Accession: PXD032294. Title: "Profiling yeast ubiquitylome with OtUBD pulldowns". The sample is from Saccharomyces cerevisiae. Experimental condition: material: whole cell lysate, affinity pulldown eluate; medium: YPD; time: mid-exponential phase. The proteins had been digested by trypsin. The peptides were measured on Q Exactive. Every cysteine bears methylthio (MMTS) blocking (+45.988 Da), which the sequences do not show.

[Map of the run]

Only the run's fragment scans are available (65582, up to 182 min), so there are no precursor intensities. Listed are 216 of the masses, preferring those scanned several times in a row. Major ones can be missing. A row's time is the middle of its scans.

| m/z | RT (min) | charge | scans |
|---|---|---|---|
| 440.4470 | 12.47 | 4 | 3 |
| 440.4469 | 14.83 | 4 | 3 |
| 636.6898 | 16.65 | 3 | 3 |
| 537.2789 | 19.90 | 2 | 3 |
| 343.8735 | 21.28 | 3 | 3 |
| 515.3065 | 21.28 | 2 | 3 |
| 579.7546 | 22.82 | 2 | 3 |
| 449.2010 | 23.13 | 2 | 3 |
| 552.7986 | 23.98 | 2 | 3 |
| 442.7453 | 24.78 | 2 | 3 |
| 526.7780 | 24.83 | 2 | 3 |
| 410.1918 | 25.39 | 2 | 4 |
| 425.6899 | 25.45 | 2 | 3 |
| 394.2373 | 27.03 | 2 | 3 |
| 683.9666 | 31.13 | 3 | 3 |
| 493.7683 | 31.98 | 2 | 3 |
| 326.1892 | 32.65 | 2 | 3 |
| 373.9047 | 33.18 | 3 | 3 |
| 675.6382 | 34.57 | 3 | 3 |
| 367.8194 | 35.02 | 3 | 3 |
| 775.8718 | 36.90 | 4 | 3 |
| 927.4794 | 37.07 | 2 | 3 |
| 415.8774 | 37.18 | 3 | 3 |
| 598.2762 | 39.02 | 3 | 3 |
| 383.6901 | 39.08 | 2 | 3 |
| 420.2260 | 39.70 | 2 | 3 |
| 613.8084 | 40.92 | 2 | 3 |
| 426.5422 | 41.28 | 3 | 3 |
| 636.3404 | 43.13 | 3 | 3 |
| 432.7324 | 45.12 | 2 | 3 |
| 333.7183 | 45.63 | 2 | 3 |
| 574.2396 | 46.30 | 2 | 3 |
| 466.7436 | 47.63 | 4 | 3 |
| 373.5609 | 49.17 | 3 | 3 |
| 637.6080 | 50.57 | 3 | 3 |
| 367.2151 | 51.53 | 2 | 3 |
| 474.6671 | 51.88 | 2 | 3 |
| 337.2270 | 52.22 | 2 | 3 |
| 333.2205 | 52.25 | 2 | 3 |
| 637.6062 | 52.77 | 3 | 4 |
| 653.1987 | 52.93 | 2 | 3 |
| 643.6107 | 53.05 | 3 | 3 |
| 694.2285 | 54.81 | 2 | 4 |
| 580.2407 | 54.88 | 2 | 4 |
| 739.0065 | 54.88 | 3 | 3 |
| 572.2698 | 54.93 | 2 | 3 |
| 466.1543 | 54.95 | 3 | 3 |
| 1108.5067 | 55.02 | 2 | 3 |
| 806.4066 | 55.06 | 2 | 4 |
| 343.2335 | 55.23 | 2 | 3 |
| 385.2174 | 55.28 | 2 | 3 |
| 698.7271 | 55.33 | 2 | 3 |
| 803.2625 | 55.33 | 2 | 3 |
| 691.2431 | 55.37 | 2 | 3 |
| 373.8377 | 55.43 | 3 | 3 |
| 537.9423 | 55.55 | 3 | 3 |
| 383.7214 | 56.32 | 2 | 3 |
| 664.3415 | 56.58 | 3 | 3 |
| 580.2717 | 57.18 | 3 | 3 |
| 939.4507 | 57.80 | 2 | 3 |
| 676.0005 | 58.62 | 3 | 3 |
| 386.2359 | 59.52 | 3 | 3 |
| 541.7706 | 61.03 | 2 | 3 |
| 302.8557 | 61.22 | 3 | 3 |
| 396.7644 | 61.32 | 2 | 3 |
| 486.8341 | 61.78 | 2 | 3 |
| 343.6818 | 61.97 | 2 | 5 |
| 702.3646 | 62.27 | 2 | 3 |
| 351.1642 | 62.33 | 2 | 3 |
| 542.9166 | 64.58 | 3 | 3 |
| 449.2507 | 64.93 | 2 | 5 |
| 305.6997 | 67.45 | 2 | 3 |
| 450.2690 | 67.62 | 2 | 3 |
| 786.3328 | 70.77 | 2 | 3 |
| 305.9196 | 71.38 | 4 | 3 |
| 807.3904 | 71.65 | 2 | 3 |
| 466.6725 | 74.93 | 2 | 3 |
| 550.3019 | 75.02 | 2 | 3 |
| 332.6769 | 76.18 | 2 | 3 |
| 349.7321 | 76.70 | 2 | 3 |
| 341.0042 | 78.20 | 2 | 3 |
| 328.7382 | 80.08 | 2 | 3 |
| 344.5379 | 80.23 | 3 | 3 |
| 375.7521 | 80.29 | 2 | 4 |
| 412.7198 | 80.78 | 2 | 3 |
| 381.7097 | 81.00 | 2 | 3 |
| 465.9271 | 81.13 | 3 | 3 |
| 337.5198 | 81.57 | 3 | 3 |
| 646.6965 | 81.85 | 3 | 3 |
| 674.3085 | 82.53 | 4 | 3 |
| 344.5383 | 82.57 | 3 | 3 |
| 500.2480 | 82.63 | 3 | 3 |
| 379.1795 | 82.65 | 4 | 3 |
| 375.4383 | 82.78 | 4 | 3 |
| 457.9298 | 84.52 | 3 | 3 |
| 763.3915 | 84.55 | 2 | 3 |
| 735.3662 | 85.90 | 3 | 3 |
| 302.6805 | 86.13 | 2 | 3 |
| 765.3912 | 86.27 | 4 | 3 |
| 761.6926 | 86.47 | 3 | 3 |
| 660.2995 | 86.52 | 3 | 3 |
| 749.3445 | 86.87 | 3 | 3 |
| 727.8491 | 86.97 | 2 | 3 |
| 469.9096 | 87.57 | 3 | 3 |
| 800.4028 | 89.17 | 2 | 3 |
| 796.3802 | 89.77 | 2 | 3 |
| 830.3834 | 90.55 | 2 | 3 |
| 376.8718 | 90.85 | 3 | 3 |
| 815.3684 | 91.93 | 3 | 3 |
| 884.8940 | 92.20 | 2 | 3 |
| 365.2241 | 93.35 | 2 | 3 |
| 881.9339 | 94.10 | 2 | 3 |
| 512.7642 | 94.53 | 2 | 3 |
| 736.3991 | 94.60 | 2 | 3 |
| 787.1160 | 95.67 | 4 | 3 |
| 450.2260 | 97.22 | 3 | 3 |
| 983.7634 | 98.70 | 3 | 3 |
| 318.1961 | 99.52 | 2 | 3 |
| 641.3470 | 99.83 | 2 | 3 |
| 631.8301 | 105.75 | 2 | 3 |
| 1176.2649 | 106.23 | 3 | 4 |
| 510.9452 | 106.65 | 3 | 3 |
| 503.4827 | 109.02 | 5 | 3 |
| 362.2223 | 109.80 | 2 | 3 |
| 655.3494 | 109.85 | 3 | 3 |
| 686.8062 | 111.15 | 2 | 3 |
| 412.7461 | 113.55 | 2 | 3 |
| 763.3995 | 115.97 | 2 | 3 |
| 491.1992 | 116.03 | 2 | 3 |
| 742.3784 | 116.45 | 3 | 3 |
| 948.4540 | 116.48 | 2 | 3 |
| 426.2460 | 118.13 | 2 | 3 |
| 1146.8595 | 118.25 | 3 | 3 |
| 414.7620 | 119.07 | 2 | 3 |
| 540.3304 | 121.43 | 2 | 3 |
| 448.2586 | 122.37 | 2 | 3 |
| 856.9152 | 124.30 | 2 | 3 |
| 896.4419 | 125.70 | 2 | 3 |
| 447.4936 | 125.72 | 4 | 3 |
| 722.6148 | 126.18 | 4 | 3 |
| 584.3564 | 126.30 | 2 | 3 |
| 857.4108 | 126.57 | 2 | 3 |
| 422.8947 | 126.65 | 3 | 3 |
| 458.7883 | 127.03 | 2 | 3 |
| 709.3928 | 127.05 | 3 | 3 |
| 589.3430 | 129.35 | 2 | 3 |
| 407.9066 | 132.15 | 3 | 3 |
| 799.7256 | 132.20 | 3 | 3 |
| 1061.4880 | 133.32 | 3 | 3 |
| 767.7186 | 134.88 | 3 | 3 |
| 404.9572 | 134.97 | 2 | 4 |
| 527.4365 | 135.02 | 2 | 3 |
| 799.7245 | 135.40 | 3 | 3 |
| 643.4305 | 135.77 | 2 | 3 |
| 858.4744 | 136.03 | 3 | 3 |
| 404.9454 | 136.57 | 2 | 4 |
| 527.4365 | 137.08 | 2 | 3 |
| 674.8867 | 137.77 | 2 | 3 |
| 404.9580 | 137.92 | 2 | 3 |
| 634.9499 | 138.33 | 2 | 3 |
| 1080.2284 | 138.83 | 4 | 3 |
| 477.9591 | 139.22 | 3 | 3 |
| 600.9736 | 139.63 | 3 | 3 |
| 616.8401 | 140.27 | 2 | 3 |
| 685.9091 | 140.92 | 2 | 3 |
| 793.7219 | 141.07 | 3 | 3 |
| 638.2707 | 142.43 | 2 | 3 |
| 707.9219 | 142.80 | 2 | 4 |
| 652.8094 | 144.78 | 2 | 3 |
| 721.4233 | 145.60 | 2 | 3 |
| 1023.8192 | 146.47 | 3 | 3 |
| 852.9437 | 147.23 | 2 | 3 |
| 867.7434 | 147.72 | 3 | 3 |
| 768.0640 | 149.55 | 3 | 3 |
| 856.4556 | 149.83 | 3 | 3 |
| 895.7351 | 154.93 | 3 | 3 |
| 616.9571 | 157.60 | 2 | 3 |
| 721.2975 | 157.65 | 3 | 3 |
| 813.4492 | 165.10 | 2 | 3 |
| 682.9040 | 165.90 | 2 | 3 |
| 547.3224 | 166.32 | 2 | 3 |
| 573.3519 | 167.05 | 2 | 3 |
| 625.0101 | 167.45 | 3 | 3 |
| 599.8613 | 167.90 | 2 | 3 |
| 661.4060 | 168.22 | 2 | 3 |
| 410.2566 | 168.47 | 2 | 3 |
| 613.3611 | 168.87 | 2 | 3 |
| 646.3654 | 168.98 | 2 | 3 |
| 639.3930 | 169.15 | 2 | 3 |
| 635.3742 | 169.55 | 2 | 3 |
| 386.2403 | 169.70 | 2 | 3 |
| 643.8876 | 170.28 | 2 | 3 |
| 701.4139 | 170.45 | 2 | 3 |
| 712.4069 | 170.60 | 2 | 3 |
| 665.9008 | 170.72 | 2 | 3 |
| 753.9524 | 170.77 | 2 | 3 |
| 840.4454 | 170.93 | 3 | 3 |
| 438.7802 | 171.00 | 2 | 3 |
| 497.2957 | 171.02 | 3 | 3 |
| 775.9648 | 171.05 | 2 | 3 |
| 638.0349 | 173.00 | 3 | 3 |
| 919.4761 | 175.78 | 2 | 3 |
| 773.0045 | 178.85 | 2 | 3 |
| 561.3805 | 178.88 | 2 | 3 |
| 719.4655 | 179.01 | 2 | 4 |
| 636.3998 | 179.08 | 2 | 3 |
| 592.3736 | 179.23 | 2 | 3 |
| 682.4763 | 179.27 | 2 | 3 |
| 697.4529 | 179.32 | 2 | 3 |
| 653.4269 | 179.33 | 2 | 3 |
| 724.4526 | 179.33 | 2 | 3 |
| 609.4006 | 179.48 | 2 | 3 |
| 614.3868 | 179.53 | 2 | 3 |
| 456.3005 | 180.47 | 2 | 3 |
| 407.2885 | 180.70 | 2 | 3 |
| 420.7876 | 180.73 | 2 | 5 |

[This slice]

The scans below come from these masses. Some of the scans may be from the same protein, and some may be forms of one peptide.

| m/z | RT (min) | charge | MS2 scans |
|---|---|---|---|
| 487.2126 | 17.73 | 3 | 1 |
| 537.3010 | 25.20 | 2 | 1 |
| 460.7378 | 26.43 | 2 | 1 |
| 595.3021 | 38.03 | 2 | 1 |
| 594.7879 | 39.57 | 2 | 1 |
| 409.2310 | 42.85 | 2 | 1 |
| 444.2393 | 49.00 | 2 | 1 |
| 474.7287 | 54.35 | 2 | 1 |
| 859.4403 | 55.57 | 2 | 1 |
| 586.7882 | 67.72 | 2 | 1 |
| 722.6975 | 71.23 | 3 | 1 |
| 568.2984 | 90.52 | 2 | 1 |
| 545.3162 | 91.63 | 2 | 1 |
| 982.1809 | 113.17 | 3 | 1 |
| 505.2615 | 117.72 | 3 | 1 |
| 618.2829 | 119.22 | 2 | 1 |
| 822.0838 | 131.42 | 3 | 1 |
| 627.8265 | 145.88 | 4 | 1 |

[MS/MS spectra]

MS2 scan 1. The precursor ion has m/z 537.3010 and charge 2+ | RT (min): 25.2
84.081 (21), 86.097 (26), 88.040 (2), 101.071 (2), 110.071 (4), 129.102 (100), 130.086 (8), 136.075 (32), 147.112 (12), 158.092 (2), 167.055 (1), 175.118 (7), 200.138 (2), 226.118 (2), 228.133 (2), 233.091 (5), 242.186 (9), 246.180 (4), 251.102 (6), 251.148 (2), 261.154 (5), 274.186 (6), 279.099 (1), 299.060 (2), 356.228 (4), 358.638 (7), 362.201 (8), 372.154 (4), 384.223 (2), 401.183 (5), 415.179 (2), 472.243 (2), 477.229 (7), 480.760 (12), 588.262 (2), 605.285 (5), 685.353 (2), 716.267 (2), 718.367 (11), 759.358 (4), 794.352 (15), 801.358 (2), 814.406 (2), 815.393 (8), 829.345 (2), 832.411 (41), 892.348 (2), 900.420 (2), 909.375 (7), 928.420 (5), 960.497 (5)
Interpreted peaks: y1-H2O (129.10), y7 (832.41), immonium L/I (86.10), immonium K-NH3 (84.08), y8++ (480.76), y1 (147.11), y6 (718.37), b2 (242.19), y3 (362.20), y1-NH3 (130.09), y7-NH3 (815.39), y4 (477.23), y5 (605.29), y8 (960.50), y2 (261.15), b3 (356.23), immonium D (88.04), immonium Q (101.07), y8-NH3++ (472.24), y5-NH3 (588.26), y7-H2O (814.41)
Potential peptides: {"IKNLQDTNK": "secure, 99%"}
Protein: Golgi to ER traffic protein 2 (GET2, P40056)

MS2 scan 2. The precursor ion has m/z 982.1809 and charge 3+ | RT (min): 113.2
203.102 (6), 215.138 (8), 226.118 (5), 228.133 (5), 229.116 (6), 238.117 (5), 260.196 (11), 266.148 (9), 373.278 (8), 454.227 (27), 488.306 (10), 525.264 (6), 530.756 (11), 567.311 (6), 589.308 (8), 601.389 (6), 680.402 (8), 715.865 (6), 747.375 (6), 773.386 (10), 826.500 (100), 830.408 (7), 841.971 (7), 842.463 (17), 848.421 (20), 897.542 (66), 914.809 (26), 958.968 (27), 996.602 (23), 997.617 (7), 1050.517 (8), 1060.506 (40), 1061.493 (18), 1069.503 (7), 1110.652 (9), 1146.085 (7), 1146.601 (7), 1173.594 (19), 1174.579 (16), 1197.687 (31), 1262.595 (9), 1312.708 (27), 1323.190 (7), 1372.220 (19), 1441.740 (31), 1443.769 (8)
Interpreted peaks: y7 (826.50), y8 (897.54), y11 (1197.69), y13 (1441.74), int. PQLD (454.23), y12 (1312.71), y26+++ (914.81), y9 (996.60), y2 (260.20), y4 (488.31), b8-H2O (773.39), b13 (1262.60), y10 (1110.65), int. PPA (266.15), y3 (373.28), int. PPASVH (589.31), b11 (1050.52), y15++ (841.97), y25++ (1323.19), y21++ (1146.09), int. PQLDL (567.31), b2 (203.10), y5 (601.39), int. DI (229.12), int. PQ (226.12)
Potential peptides: {"TTPPASVHSATPDIKEDSNVAPQLDLLK": "secure, 99%"}
Protein: Golgi to ER traffic protein 2 (GET2, P40056)

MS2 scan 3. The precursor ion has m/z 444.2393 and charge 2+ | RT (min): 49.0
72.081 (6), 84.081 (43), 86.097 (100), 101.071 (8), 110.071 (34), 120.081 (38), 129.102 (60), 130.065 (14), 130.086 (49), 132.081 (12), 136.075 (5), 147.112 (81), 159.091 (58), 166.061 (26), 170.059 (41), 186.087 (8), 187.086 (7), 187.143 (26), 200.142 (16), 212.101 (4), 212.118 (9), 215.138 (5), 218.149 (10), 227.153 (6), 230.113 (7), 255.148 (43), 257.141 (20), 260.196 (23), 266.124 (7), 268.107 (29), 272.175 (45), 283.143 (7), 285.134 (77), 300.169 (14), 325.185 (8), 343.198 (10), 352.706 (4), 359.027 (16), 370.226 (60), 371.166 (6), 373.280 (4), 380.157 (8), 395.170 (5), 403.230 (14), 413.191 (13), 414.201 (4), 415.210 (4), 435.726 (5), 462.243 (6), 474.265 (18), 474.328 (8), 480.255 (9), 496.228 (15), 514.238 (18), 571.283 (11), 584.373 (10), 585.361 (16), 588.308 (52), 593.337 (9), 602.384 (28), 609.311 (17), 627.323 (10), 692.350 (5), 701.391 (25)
Interpreted peaks: immonium L/I (86.10), y1 (147.11), y1-H2O (129.10), immonium W (159.09), y6 (588.31), y1-NH3 (130.09), a2 (272.18), immonium K-NH3 (84.08), y7 (701.39), y5 (474.27), b2 (300.17), y4 (403.23), y6-NH3 (571.28), y2 (218.15), immonium Q (101.07), int. NAGQ (371.17), parent-NH3++ (435.73)
Potential peptides: {"WLNAGQAK": "secure, 99%"}
Protein: Peptidyl-tRNA hydrolase 2 (PTH2, P34222)
Apparently also in the isolation window: FHQTIIK (2+), giving y2 (260.20), b2 (285.13), y3 (373.28), b3 (413.19), y4 (474.33), b4 (514.24), y5 (602.38), b5 (627.32)

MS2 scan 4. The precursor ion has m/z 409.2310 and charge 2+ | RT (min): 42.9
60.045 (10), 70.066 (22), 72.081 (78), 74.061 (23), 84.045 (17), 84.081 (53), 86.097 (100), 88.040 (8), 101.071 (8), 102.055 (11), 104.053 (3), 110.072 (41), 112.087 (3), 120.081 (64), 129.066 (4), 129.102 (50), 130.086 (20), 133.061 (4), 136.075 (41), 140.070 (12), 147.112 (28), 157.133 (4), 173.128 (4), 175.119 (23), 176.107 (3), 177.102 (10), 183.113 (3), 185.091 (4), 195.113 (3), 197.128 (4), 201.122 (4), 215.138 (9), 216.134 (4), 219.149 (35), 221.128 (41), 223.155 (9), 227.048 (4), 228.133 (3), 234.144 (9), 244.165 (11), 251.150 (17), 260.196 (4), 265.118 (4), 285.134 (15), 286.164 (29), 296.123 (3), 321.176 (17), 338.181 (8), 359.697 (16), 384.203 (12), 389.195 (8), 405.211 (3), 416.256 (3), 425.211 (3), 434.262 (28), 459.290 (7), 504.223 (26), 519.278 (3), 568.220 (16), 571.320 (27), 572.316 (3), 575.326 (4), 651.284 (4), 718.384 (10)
Interpreted peaks: immonium L/I (86.10), immonium V (72.08), immonium F (120.08), immonium K-NH3 (84.08), y1-H2O (129.10), immonium H (110.07), a2 (219.15), y5++ (286.16), y1 (147.11), y4 (434.26), y5 (571.32), y1-NH3 (130.09), int. HL (251.15), y3 (321.18), y6++ (359.70), int. FH (285.13), b3 (384.20), immonium S (60.05), y6 (718.38), y2 (234.14), int. HL-CO (223.16), int. HLS (338.18), int. LS-CO (173.13), int. LS (201.12), y2-H2O (216.13), int. HLSS (425.21), int. LS-H2O (183.11)
Potential peptides: {"VFHLSSK": "secure, 99%"}
Protein: Pore membrane protein of 33 kDa (POM33, Q12164)

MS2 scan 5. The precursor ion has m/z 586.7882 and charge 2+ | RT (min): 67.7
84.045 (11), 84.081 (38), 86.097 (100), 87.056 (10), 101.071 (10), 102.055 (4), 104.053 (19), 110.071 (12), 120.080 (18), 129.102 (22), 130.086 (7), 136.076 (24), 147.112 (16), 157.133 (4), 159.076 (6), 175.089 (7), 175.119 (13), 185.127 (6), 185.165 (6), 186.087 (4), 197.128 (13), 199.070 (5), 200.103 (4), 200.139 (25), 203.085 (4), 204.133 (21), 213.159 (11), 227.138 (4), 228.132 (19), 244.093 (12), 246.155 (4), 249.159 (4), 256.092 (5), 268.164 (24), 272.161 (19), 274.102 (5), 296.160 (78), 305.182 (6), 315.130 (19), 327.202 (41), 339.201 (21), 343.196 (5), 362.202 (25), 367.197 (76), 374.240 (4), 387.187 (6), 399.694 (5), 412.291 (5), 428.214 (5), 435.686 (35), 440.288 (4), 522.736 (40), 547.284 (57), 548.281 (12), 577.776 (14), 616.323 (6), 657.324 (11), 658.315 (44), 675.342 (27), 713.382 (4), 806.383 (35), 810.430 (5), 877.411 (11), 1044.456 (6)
Interpreted peaks: immonium L/I (86.10), b3 (296.16), b4 (367.20), y6 (547.28), y7-NH3 (658.32), immonium K-NH3 (84.08), y8 (806.38), y7 (675.34), y4 (362.20), a3 (268.16), y1-H2O (129.10), a4 (339.20), y2 (204.13), immonium M (104.05), y1 (147.11), parent-H2O++ (577.78), a2 (197.13), y7-H2O (657.32), y9 (877.41), a1 (84.05), immonium Q (101.07), int. AM-CO (175.09), y1-NH3 (130.09), int. GT (159.08), int. LA (185.13), y3 (305.18), int. AM (203.09), int. QG (186.09), int. LA-CO (157.13)
Potential peptides: {"[Gln->pyro-Glu]-QLAAMQGQGTGK": "secure, 99%"}
Protein: Golgi to ER traffic protein 2 (GET2, P40056)

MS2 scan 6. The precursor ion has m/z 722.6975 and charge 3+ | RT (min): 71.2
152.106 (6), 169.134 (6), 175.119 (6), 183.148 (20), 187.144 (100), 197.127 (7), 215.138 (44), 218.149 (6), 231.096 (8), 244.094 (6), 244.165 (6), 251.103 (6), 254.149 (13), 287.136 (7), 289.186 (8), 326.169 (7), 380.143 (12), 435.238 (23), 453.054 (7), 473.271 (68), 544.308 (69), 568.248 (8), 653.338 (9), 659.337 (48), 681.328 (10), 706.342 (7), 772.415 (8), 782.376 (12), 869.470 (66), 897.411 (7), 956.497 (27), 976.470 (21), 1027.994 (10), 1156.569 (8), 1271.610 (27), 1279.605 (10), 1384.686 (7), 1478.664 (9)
Interpreted peaks: a2 (187.14), y6 (544.31), y5 (473.27), y9 (869.47), y7 (659.34), b2 (215.14), y13 (1271.61), y10 (956.50), y9++ (435.24), y20++ (976.47), b3-H2O (254.15), b8 (782.38), y8 (772.42), y3 (289.19), y12 (1156.57), y14 (1384.69), b2-H2O (197.13), int. PLD (326.17), int. TGQ (287.14), y2 (218.15), a3 (244.17)
Potential peptides: {"ITGQASSHLN[Deamidated]AESPLDAPSAAK": "secure, 98%"}
Protein: Golgi to ER traffic protein 2 (GET2, P40056)

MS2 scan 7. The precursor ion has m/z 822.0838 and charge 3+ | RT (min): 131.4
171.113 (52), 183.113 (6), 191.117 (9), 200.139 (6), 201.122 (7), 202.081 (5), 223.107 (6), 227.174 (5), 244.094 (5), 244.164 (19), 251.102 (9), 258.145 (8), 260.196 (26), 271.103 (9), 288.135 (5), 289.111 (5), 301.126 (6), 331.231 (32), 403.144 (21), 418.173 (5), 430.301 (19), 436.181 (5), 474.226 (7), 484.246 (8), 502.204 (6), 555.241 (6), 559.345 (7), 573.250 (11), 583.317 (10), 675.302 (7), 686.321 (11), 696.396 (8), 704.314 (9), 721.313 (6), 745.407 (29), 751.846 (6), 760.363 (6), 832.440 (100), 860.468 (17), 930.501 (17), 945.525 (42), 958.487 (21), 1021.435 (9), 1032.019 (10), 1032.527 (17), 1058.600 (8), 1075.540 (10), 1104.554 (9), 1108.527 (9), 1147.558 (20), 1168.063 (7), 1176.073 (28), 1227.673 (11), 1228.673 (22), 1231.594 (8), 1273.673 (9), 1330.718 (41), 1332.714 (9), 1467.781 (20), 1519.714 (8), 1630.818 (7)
Interpreted peaks: y8 (832.44), b2 (171.11), y9 (945.53), y13 (1330.72), y3 (331.23), y7 (745.41), y23++ (1176.07), y2 (260.20), y18++ (958.49), int. SGEE (403.14), y14 (1467.78), y22++ (1147.56), y4 (430.30), y19++ isotope (1032.53), y19++ (1032.02), y20++ (1075.54), b3 (258.15), b15 (1519.71), y10 (1058.60), y5 (559.35), int. IS (201.12), b8 (721.31), b15-NH3++ (751.85), b15++ (760.36), int. YH (301.13), int. IS-H2O (183.11), int. GSG (202.08), int. LI (227.17)
Potential peptides: {"IGSGSFGDIYHGTNLISGEEVAIK": "secure, 99%"}
Protein: Casein kinase I homolog HRR25 (HRR25, P29295)

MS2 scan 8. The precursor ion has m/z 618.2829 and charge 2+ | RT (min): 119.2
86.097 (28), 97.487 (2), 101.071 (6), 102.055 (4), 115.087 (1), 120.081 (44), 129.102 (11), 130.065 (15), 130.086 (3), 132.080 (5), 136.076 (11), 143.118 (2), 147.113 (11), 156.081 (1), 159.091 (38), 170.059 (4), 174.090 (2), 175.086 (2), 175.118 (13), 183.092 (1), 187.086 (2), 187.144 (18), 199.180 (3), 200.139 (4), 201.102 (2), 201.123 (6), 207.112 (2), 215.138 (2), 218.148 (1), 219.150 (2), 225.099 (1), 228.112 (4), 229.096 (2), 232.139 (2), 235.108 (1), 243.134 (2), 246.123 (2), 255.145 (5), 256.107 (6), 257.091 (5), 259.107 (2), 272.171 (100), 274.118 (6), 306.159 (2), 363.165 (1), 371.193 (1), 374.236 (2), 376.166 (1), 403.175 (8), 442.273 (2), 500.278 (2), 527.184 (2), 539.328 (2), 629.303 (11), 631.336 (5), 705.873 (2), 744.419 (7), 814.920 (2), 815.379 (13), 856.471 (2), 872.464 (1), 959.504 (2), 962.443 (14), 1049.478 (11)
Interpreted peaks: y2 (272.17), immonium F (120.08), immonium W (159.09), y7 (962.44), y6 (815.38), y1 (175.12), y5 (629.30), y8 (1049.48), b3-H2O (403.18), immonium Q (101.07), b2-H2O (256.11), b2 (274.12), y2-NH3 (255.15), int. SF-CO (207.11), a2 (246.12), int. SF (235.11)
Potential peptides: {"WSFWNQDPR": "secure, 99%"}
Protein: Probable alpha-1,6-mannosyltransferase MNN10 (MNN10, P50108)

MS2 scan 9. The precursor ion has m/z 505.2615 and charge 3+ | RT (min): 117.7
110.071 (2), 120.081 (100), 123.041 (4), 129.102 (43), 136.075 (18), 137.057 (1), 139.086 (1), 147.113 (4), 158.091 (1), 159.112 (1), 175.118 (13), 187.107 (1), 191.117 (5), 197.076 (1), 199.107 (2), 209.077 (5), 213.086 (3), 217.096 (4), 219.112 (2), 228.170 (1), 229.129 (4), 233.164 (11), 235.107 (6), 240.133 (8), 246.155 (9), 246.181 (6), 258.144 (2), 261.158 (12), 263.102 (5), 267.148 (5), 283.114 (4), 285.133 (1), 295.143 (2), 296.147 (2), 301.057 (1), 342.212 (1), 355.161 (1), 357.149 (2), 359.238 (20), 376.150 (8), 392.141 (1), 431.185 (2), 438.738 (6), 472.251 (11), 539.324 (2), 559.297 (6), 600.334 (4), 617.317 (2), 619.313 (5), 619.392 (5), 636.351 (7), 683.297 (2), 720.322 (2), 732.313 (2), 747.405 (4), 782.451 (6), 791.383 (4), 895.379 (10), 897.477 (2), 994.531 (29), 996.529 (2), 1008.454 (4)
Interpreted peaks: immonium F (120.08), y8 (994.53), y3 (359.24), immonium Y (136.08), y1 (175.12), int. LF (261.16), int. LF-CO (233.16), b7 (895.38), y2 (246.16), int. EK-H2O (240.13), int. PDY (376.15), a2 (235.11), y6 (782.45), b2 (263.10), y5 (619.39), b8 (1008.45), y2-NH3 (229.13), int. PD (213.09), b6 (732.31), y7 (897.48), int. EK (258.14), y1-NH3 (158.09), y3-NH3 (342.21), b3 (392.14)
Potential peptides: {"FDEKPDYLFLAR": "secure, 99%"}
Protein: Casein kinase I homolog HRR25 (HRR25, P29295)

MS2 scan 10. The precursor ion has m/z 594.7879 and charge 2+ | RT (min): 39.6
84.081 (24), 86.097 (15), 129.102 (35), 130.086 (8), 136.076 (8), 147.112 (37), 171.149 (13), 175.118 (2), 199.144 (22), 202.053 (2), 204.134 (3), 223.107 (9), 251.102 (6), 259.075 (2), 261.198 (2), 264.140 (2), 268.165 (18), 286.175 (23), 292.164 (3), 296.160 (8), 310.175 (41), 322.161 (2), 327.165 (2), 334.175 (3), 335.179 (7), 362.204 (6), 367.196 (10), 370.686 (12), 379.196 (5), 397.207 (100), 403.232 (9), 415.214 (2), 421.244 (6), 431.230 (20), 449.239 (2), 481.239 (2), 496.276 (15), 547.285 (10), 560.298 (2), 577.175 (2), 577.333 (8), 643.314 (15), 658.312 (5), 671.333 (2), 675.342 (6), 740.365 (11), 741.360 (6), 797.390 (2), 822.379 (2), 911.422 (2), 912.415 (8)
Against scan 5, this peptide measures about 16.00 Da heavier. The peaks in common include that scan's b3, b4, y1, y2, y4, y6 and y7. Moved by the same mass: that scan's y8 to 822.38.
Interpreted peaks: y1 (147.11), y1-H2O (129.10), immonium K-NH3 (84.08), a3 (268.17), immonium L/I (86.10), y6 (547.29), b4 (367.20), y1-NH3 (130.09), b3 (296.16), y7 (675.34), y4 (362.20), y7-NH3 (658.31), y2 (204.13), y8 (822.38)
Potential peptides: {"[Gln->pyro-Glu]-QLAAM[Oxidation]QGQGTGK": "secure, 99%"}
Protein: Golgi to ER traffic protein 2 (GET2, P40056)

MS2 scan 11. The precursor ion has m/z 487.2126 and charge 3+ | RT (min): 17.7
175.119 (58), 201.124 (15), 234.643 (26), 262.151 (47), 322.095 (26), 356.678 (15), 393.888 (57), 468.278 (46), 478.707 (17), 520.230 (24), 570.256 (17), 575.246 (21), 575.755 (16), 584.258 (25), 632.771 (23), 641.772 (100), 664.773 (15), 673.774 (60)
Interpreted peaks: y10-CH4SO++ (641.77), y10++ (673.77), y1 (175.12), y3 (468.28), y3++ (234.64), y7++ (478.71), a2 (201.12), y10-H2O++ (664.77), y5++ (356.68)
Potential peptides: {"IDQM[Oxidation]EDEDHRR": "secure, 99%"}
Protein: Nucleoside transporter FUN26 (FUN26, P31381)

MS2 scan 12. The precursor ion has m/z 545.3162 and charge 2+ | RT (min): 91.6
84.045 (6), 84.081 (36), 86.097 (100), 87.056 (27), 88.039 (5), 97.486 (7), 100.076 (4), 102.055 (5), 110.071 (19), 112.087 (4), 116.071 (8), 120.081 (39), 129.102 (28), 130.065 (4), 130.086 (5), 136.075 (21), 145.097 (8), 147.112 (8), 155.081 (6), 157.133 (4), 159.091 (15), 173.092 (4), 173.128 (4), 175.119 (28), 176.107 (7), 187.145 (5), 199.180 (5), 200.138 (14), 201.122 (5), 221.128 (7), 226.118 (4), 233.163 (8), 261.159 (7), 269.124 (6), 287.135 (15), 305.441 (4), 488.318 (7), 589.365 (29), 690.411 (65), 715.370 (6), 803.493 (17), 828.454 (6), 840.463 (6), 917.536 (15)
Interpreted peaks: immonium L/I (86.10), y6 (690.41), y5 (589.37), y1 (175.12), immonium N (87.06), y7 (803.49), y8 (917.54), b3 (287.14), a2 (145.10), y4 (488.32), b3-H2O (269.12), b2-H2O (155.08), int. SL (201.12), b2 (173.09), int. SL-CO (173.13), immonium R-NH3 (112.09)
Potential peptides: {"ATNLTTSLLR": "secure, 99%"}
Protein: Cyclin-dependent kinase inhibitor FAR1 (FAR1, P21268)

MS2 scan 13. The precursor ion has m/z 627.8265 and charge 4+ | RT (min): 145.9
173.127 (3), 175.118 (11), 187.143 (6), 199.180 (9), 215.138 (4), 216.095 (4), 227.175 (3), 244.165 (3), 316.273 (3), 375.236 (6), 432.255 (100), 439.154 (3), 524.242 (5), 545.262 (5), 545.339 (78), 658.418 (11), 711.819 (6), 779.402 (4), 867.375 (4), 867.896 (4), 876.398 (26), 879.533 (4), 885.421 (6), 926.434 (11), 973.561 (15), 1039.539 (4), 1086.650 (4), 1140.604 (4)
Interpreted peaks: y4 (432.26), y5 (545.34), b15++ (876.40), y9 (973.56), y1 (175.12), y6 (658.42), int. LL-CO (199.18), b12++ (711.82), b7 (885.42), int. IT-CO (187.14), y3 (375.24), int. IT (215.14), y10 (1086.65), b15-NH3++ (867.90), int. EDGH (439.15), int. LL (227.18)
Potential peptides: {"KVNENWNVEDGHITDVLLGSLR": "probable, 90%"}
Protein: Nucleoside transporter FUN26 (FUN26, P31381)

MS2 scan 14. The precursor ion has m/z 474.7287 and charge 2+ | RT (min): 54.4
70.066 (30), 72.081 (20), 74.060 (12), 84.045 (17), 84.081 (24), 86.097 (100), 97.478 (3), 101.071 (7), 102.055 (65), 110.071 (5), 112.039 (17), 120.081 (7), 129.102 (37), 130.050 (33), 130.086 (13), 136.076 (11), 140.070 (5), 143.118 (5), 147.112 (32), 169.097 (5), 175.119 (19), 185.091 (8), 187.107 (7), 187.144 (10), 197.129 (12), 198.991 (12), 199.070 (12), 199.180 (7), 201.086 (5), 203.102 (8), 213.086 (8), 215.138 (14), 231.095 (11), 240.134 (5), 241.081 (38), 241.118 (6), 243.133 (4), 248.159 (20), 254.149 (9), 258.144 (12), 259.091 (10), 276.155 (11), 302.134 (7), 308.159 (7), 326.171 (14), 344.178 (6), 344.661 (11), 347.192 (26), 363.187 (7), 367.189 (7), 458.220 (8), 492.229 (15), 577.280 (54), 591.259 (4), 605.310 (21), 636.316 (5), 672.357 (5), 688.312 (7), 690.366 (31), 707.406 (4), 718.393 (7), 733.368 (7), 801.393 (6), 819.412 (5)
Interpreted peaks: immonium L/I (86.10), a1 (102.06), y5 (577.28), b2-H2O (241.08), y1-H2O (129.10), b1 (130.05), y1 (147.11), y6 (690.37), y3 (347.19), immonium K-NH3 (84.08), immonium E-H2O (84.05), int. LT (215.14), y1-NH3 (130.09), immonium T (74.06), y2-H2O (258.14), int. LT-H2O (197.13), y2 (276.16), a2 (231.10), int. LT-CO (187.14), b2 (259.09), y4-H2O (458.22), int. TEA (302.13), y7-H2O (801.39), a3 (344.18), y7 (819.41), int. EA (201.09), y6-H2O (672.36), int. EL (243.13)
Potential peptides: {"[Acetyl]-SELTEAEK": "secure, 99%"}
Protein: Golgi to ER traffic protein 2 (GET2, P40056)

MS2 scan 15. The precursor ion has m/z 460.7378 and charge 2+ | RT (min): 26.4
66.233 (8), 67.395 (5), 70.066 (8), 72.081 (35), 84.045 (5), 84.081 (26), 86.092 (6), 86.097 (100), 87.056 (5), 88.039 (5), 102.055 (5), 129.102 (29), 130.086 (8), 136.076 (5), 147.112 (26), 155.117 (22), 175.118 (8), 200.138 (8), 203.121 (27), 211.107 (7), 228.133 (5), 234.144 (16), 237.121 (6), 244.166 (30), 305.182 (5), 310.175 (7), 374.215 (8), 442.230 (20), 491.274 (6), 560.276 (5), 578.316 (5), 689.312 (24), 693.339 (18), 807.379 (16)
Interpreted peaks: immonium L/I (86.10), immonium V (72.08), y1-H2O (129.10), y1 (147.11), immonium K-NH3 (84.08), y7 (693.34), y8 (807.38), a2 (200.14), y1-NH3 (130.09), b2-NH3 (211.11), y5 (491.27), y6 (578.32), immonium N (87.06), b2 (228.13), immonium D (88.04)
Potential peptides: {"LNDSSASVK": "probable, 95%"}
Protein: Sister chromatid cohesion protein 2 (SCC2, Q04002)

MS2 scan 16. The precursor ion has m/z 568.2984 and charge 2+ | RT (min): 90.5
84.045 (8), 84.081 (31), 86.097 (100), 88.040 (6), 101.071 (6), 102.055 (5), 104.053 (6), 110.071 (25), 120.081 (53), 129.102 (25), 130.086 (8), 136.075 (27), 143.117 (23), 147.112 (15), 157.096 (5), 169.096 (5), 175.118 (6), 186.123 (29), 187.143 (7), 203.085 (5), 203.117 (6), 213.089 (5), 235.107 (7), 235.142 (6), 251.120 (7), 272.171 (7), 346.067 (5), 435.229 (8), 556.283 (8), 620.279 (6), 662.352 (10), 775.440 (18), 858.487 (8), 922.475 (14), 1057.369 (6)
Interpreted peaks: immonium L/I (86.10), a2 (186.12), immonium Y (136.08), y6 (775.44), y7 (922.48), y5 (662.35), y3 (435.23), y2 (272.17), immonium M (104.05), y1 (175.12)
Potential peptides: {"NVM[Oxidation]LNIYPR": "secure, 99%"}
Protein: Exosome complex component SKI6 (SKI6, P46948)

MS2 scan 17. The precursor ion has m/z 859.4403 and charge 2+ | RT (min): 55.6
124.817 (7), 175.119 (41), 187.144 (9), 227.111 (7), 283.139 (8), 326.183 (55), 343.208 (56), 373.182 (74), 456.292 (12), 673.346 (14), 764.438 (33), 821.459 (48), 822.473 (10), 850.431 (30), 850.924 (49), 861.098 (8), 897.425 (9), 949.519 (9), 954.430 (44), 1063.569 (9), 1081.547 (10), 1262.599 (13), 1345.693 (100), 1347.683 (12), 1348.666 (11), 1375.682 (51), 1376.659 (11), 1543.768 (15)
Interpreted peaks: y13 (1345.69), b3 (373.18), y3 (343.21), y3-NH3 (326.18), b13 (1375.68), parent-NH3++ (850.92), y8 (821.46), b9 (954.43), y1 (175.12), y7 (764.44), parent-H2O++ (850.43), b15 (1543.77), y13++ (673.35), b12 (1262.60), y4 (456.29), y9 (949.52), b8 (897.43), y10 (1063.57), int. PAN (283.14)
Potential peptides: {"[Acetyl]-SSRPANNQGPPNLPAR": "secure, 99%"}
Protein: Pore membrane protein of 33 kDa (POM33, Q12164)

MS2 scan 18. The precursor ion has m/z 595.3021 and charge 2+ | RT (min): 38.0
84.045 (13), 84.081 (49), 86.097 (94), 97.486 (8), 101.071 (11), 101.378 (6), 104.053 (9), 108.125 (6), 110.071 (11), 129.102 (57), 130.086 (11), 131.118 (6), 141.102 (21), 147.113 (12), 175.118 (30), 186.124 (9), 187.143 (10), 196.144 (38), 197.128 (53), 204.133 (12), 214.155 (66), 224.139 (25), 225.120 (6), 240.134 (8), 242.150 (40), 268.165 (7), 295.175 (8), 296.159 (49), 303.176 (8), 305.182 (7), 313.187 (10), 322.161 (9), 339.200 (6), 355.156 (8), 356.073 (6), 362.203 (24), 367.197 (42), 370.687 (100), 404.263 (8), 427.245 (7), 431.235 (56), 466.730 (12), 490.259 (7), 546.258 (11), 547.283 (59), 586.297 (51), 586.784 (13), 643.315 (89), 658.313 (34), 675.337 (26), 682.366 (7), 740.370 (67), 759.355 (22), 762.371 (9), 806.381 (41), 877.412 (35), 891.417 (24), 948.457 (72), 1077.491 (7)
Against scan 5, this peptide measures about 17.03 Da heavier. The peaks in common include that scan's y1, y2, y3, y4, y6, y7, y8 and y9. Shifted by that mass: scan 5's b3 to 313.19.
Interpreted peaks: immonium L/I (86.10), b6 (643.32), y10 (948.46), a2 (214.16), y6 (547.28), y1-H2O (129.10), parent-H2O++ (586.30), immonium K-NH3 (84.08), b3-NH3 (296.16), b4-NH3 (367.20), y8 (806.38), b2 (242.15), y9 (877.41), y7-NH3 (658.31), y7 (675.34), b2-H2O (224.14), y4 (362.20), immonium Q-NH3 (84.05), parent-NH3++ (586.78), y2 (204.13), y1 (147.11), a1 (101.07), y1-NH3 (130.09), b3 (313.19), y2-H2O (186.12), immonium M (104.05), b3-H2O (295.18), y5 (490.26), y3 (305.18), b2-NH3 (225.12)
Potential peptides: {"QLAAMQGQGTGK": "secure, 99%"}
Protein: Golgi to ER traffic protein 2 (GET2, P40056)

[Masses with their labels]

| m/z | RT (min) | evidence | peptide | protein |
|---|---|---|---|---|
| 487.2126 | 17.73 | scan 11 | IDQM[Oxidation]EDEDHRR | FUN26 |
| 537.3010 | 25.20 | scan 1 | IKNLQDTNK | GET2 |
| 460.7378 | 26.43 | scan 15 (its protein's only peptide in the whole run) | LNDSSASVK | SCC2 (rests on one peptide) |
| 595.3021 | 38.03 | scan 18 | QLAAMQGQGTGK | GET2 |
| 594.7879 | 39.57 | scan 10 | [Gln->pyro-Glu]-QLAAM[Oxidation]QGQGTGK | GET2 |
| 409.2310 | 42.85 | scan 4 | VFHLSSK | POM33 |
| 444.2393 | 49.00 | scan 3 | WLNAGQAK | PTH2 |
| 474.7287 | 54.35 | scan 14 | [Acetyl]-SELTEAEK | GET2 |
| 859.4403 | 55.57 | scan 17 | [Acetyl]-SSRPANNQGPPNLPAR | POM33 |
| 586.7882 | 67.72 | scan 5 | [Gln->pyro-Glu]-QLAAMQGQGTGK | GET2 |
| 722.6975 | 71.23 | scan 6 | ITGQASSHLN[Deamidated]AESPLDAPSAAK | GET2 |
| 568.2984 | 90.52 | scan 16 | NVM[Oxidation]LNIYPR | SKI6 |
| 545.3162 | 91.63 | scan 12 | ATNLTTSLLR | FAR1 |
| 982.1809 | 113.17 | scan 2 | TTPPASVHSATPDIKEDSNVAPQLDLLK | GET2 |
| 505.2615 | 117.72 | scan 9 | FDEKPDYLFLAR | HRR25 |
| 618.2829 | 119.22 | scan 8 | WSFWNQDPR | MNN10 |
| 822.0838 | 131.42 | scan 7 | IGSGSFGDIYHGTNLISGEEVAIK | HRR25 |
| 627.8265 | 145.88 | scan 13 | KVNENWNVEDGHITDVLLGSLR | FUN26 |

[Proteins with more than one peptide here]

- Scans 1, 2, 5, 6, 10, 14 and 18: 5 peptides of Golgi to ER traffic protein 2 (GET2, P40056). These scans cover residues 2-9, 33-94 and 225-233 of its 285 residues.
- Scans 4 and 17: 2 peptides of Pore membrane protein of 33 kDa (POM33, Q12164). These scans cover residues 2-17 and 152-158 of its 279 residues.
- Scans 7 and 9: 2 peptides of Casein kinase I homolog HRR25 (HRR25, P29295). These scans cover residues 15-38 and 260-271 of its 494 residues.
- Scans 11 and 13: 2 peptides of Nucleoside transporter FUN26 (FUN26, P31381). These scans cover residues 271-292 and 304-314 of its 517 residues.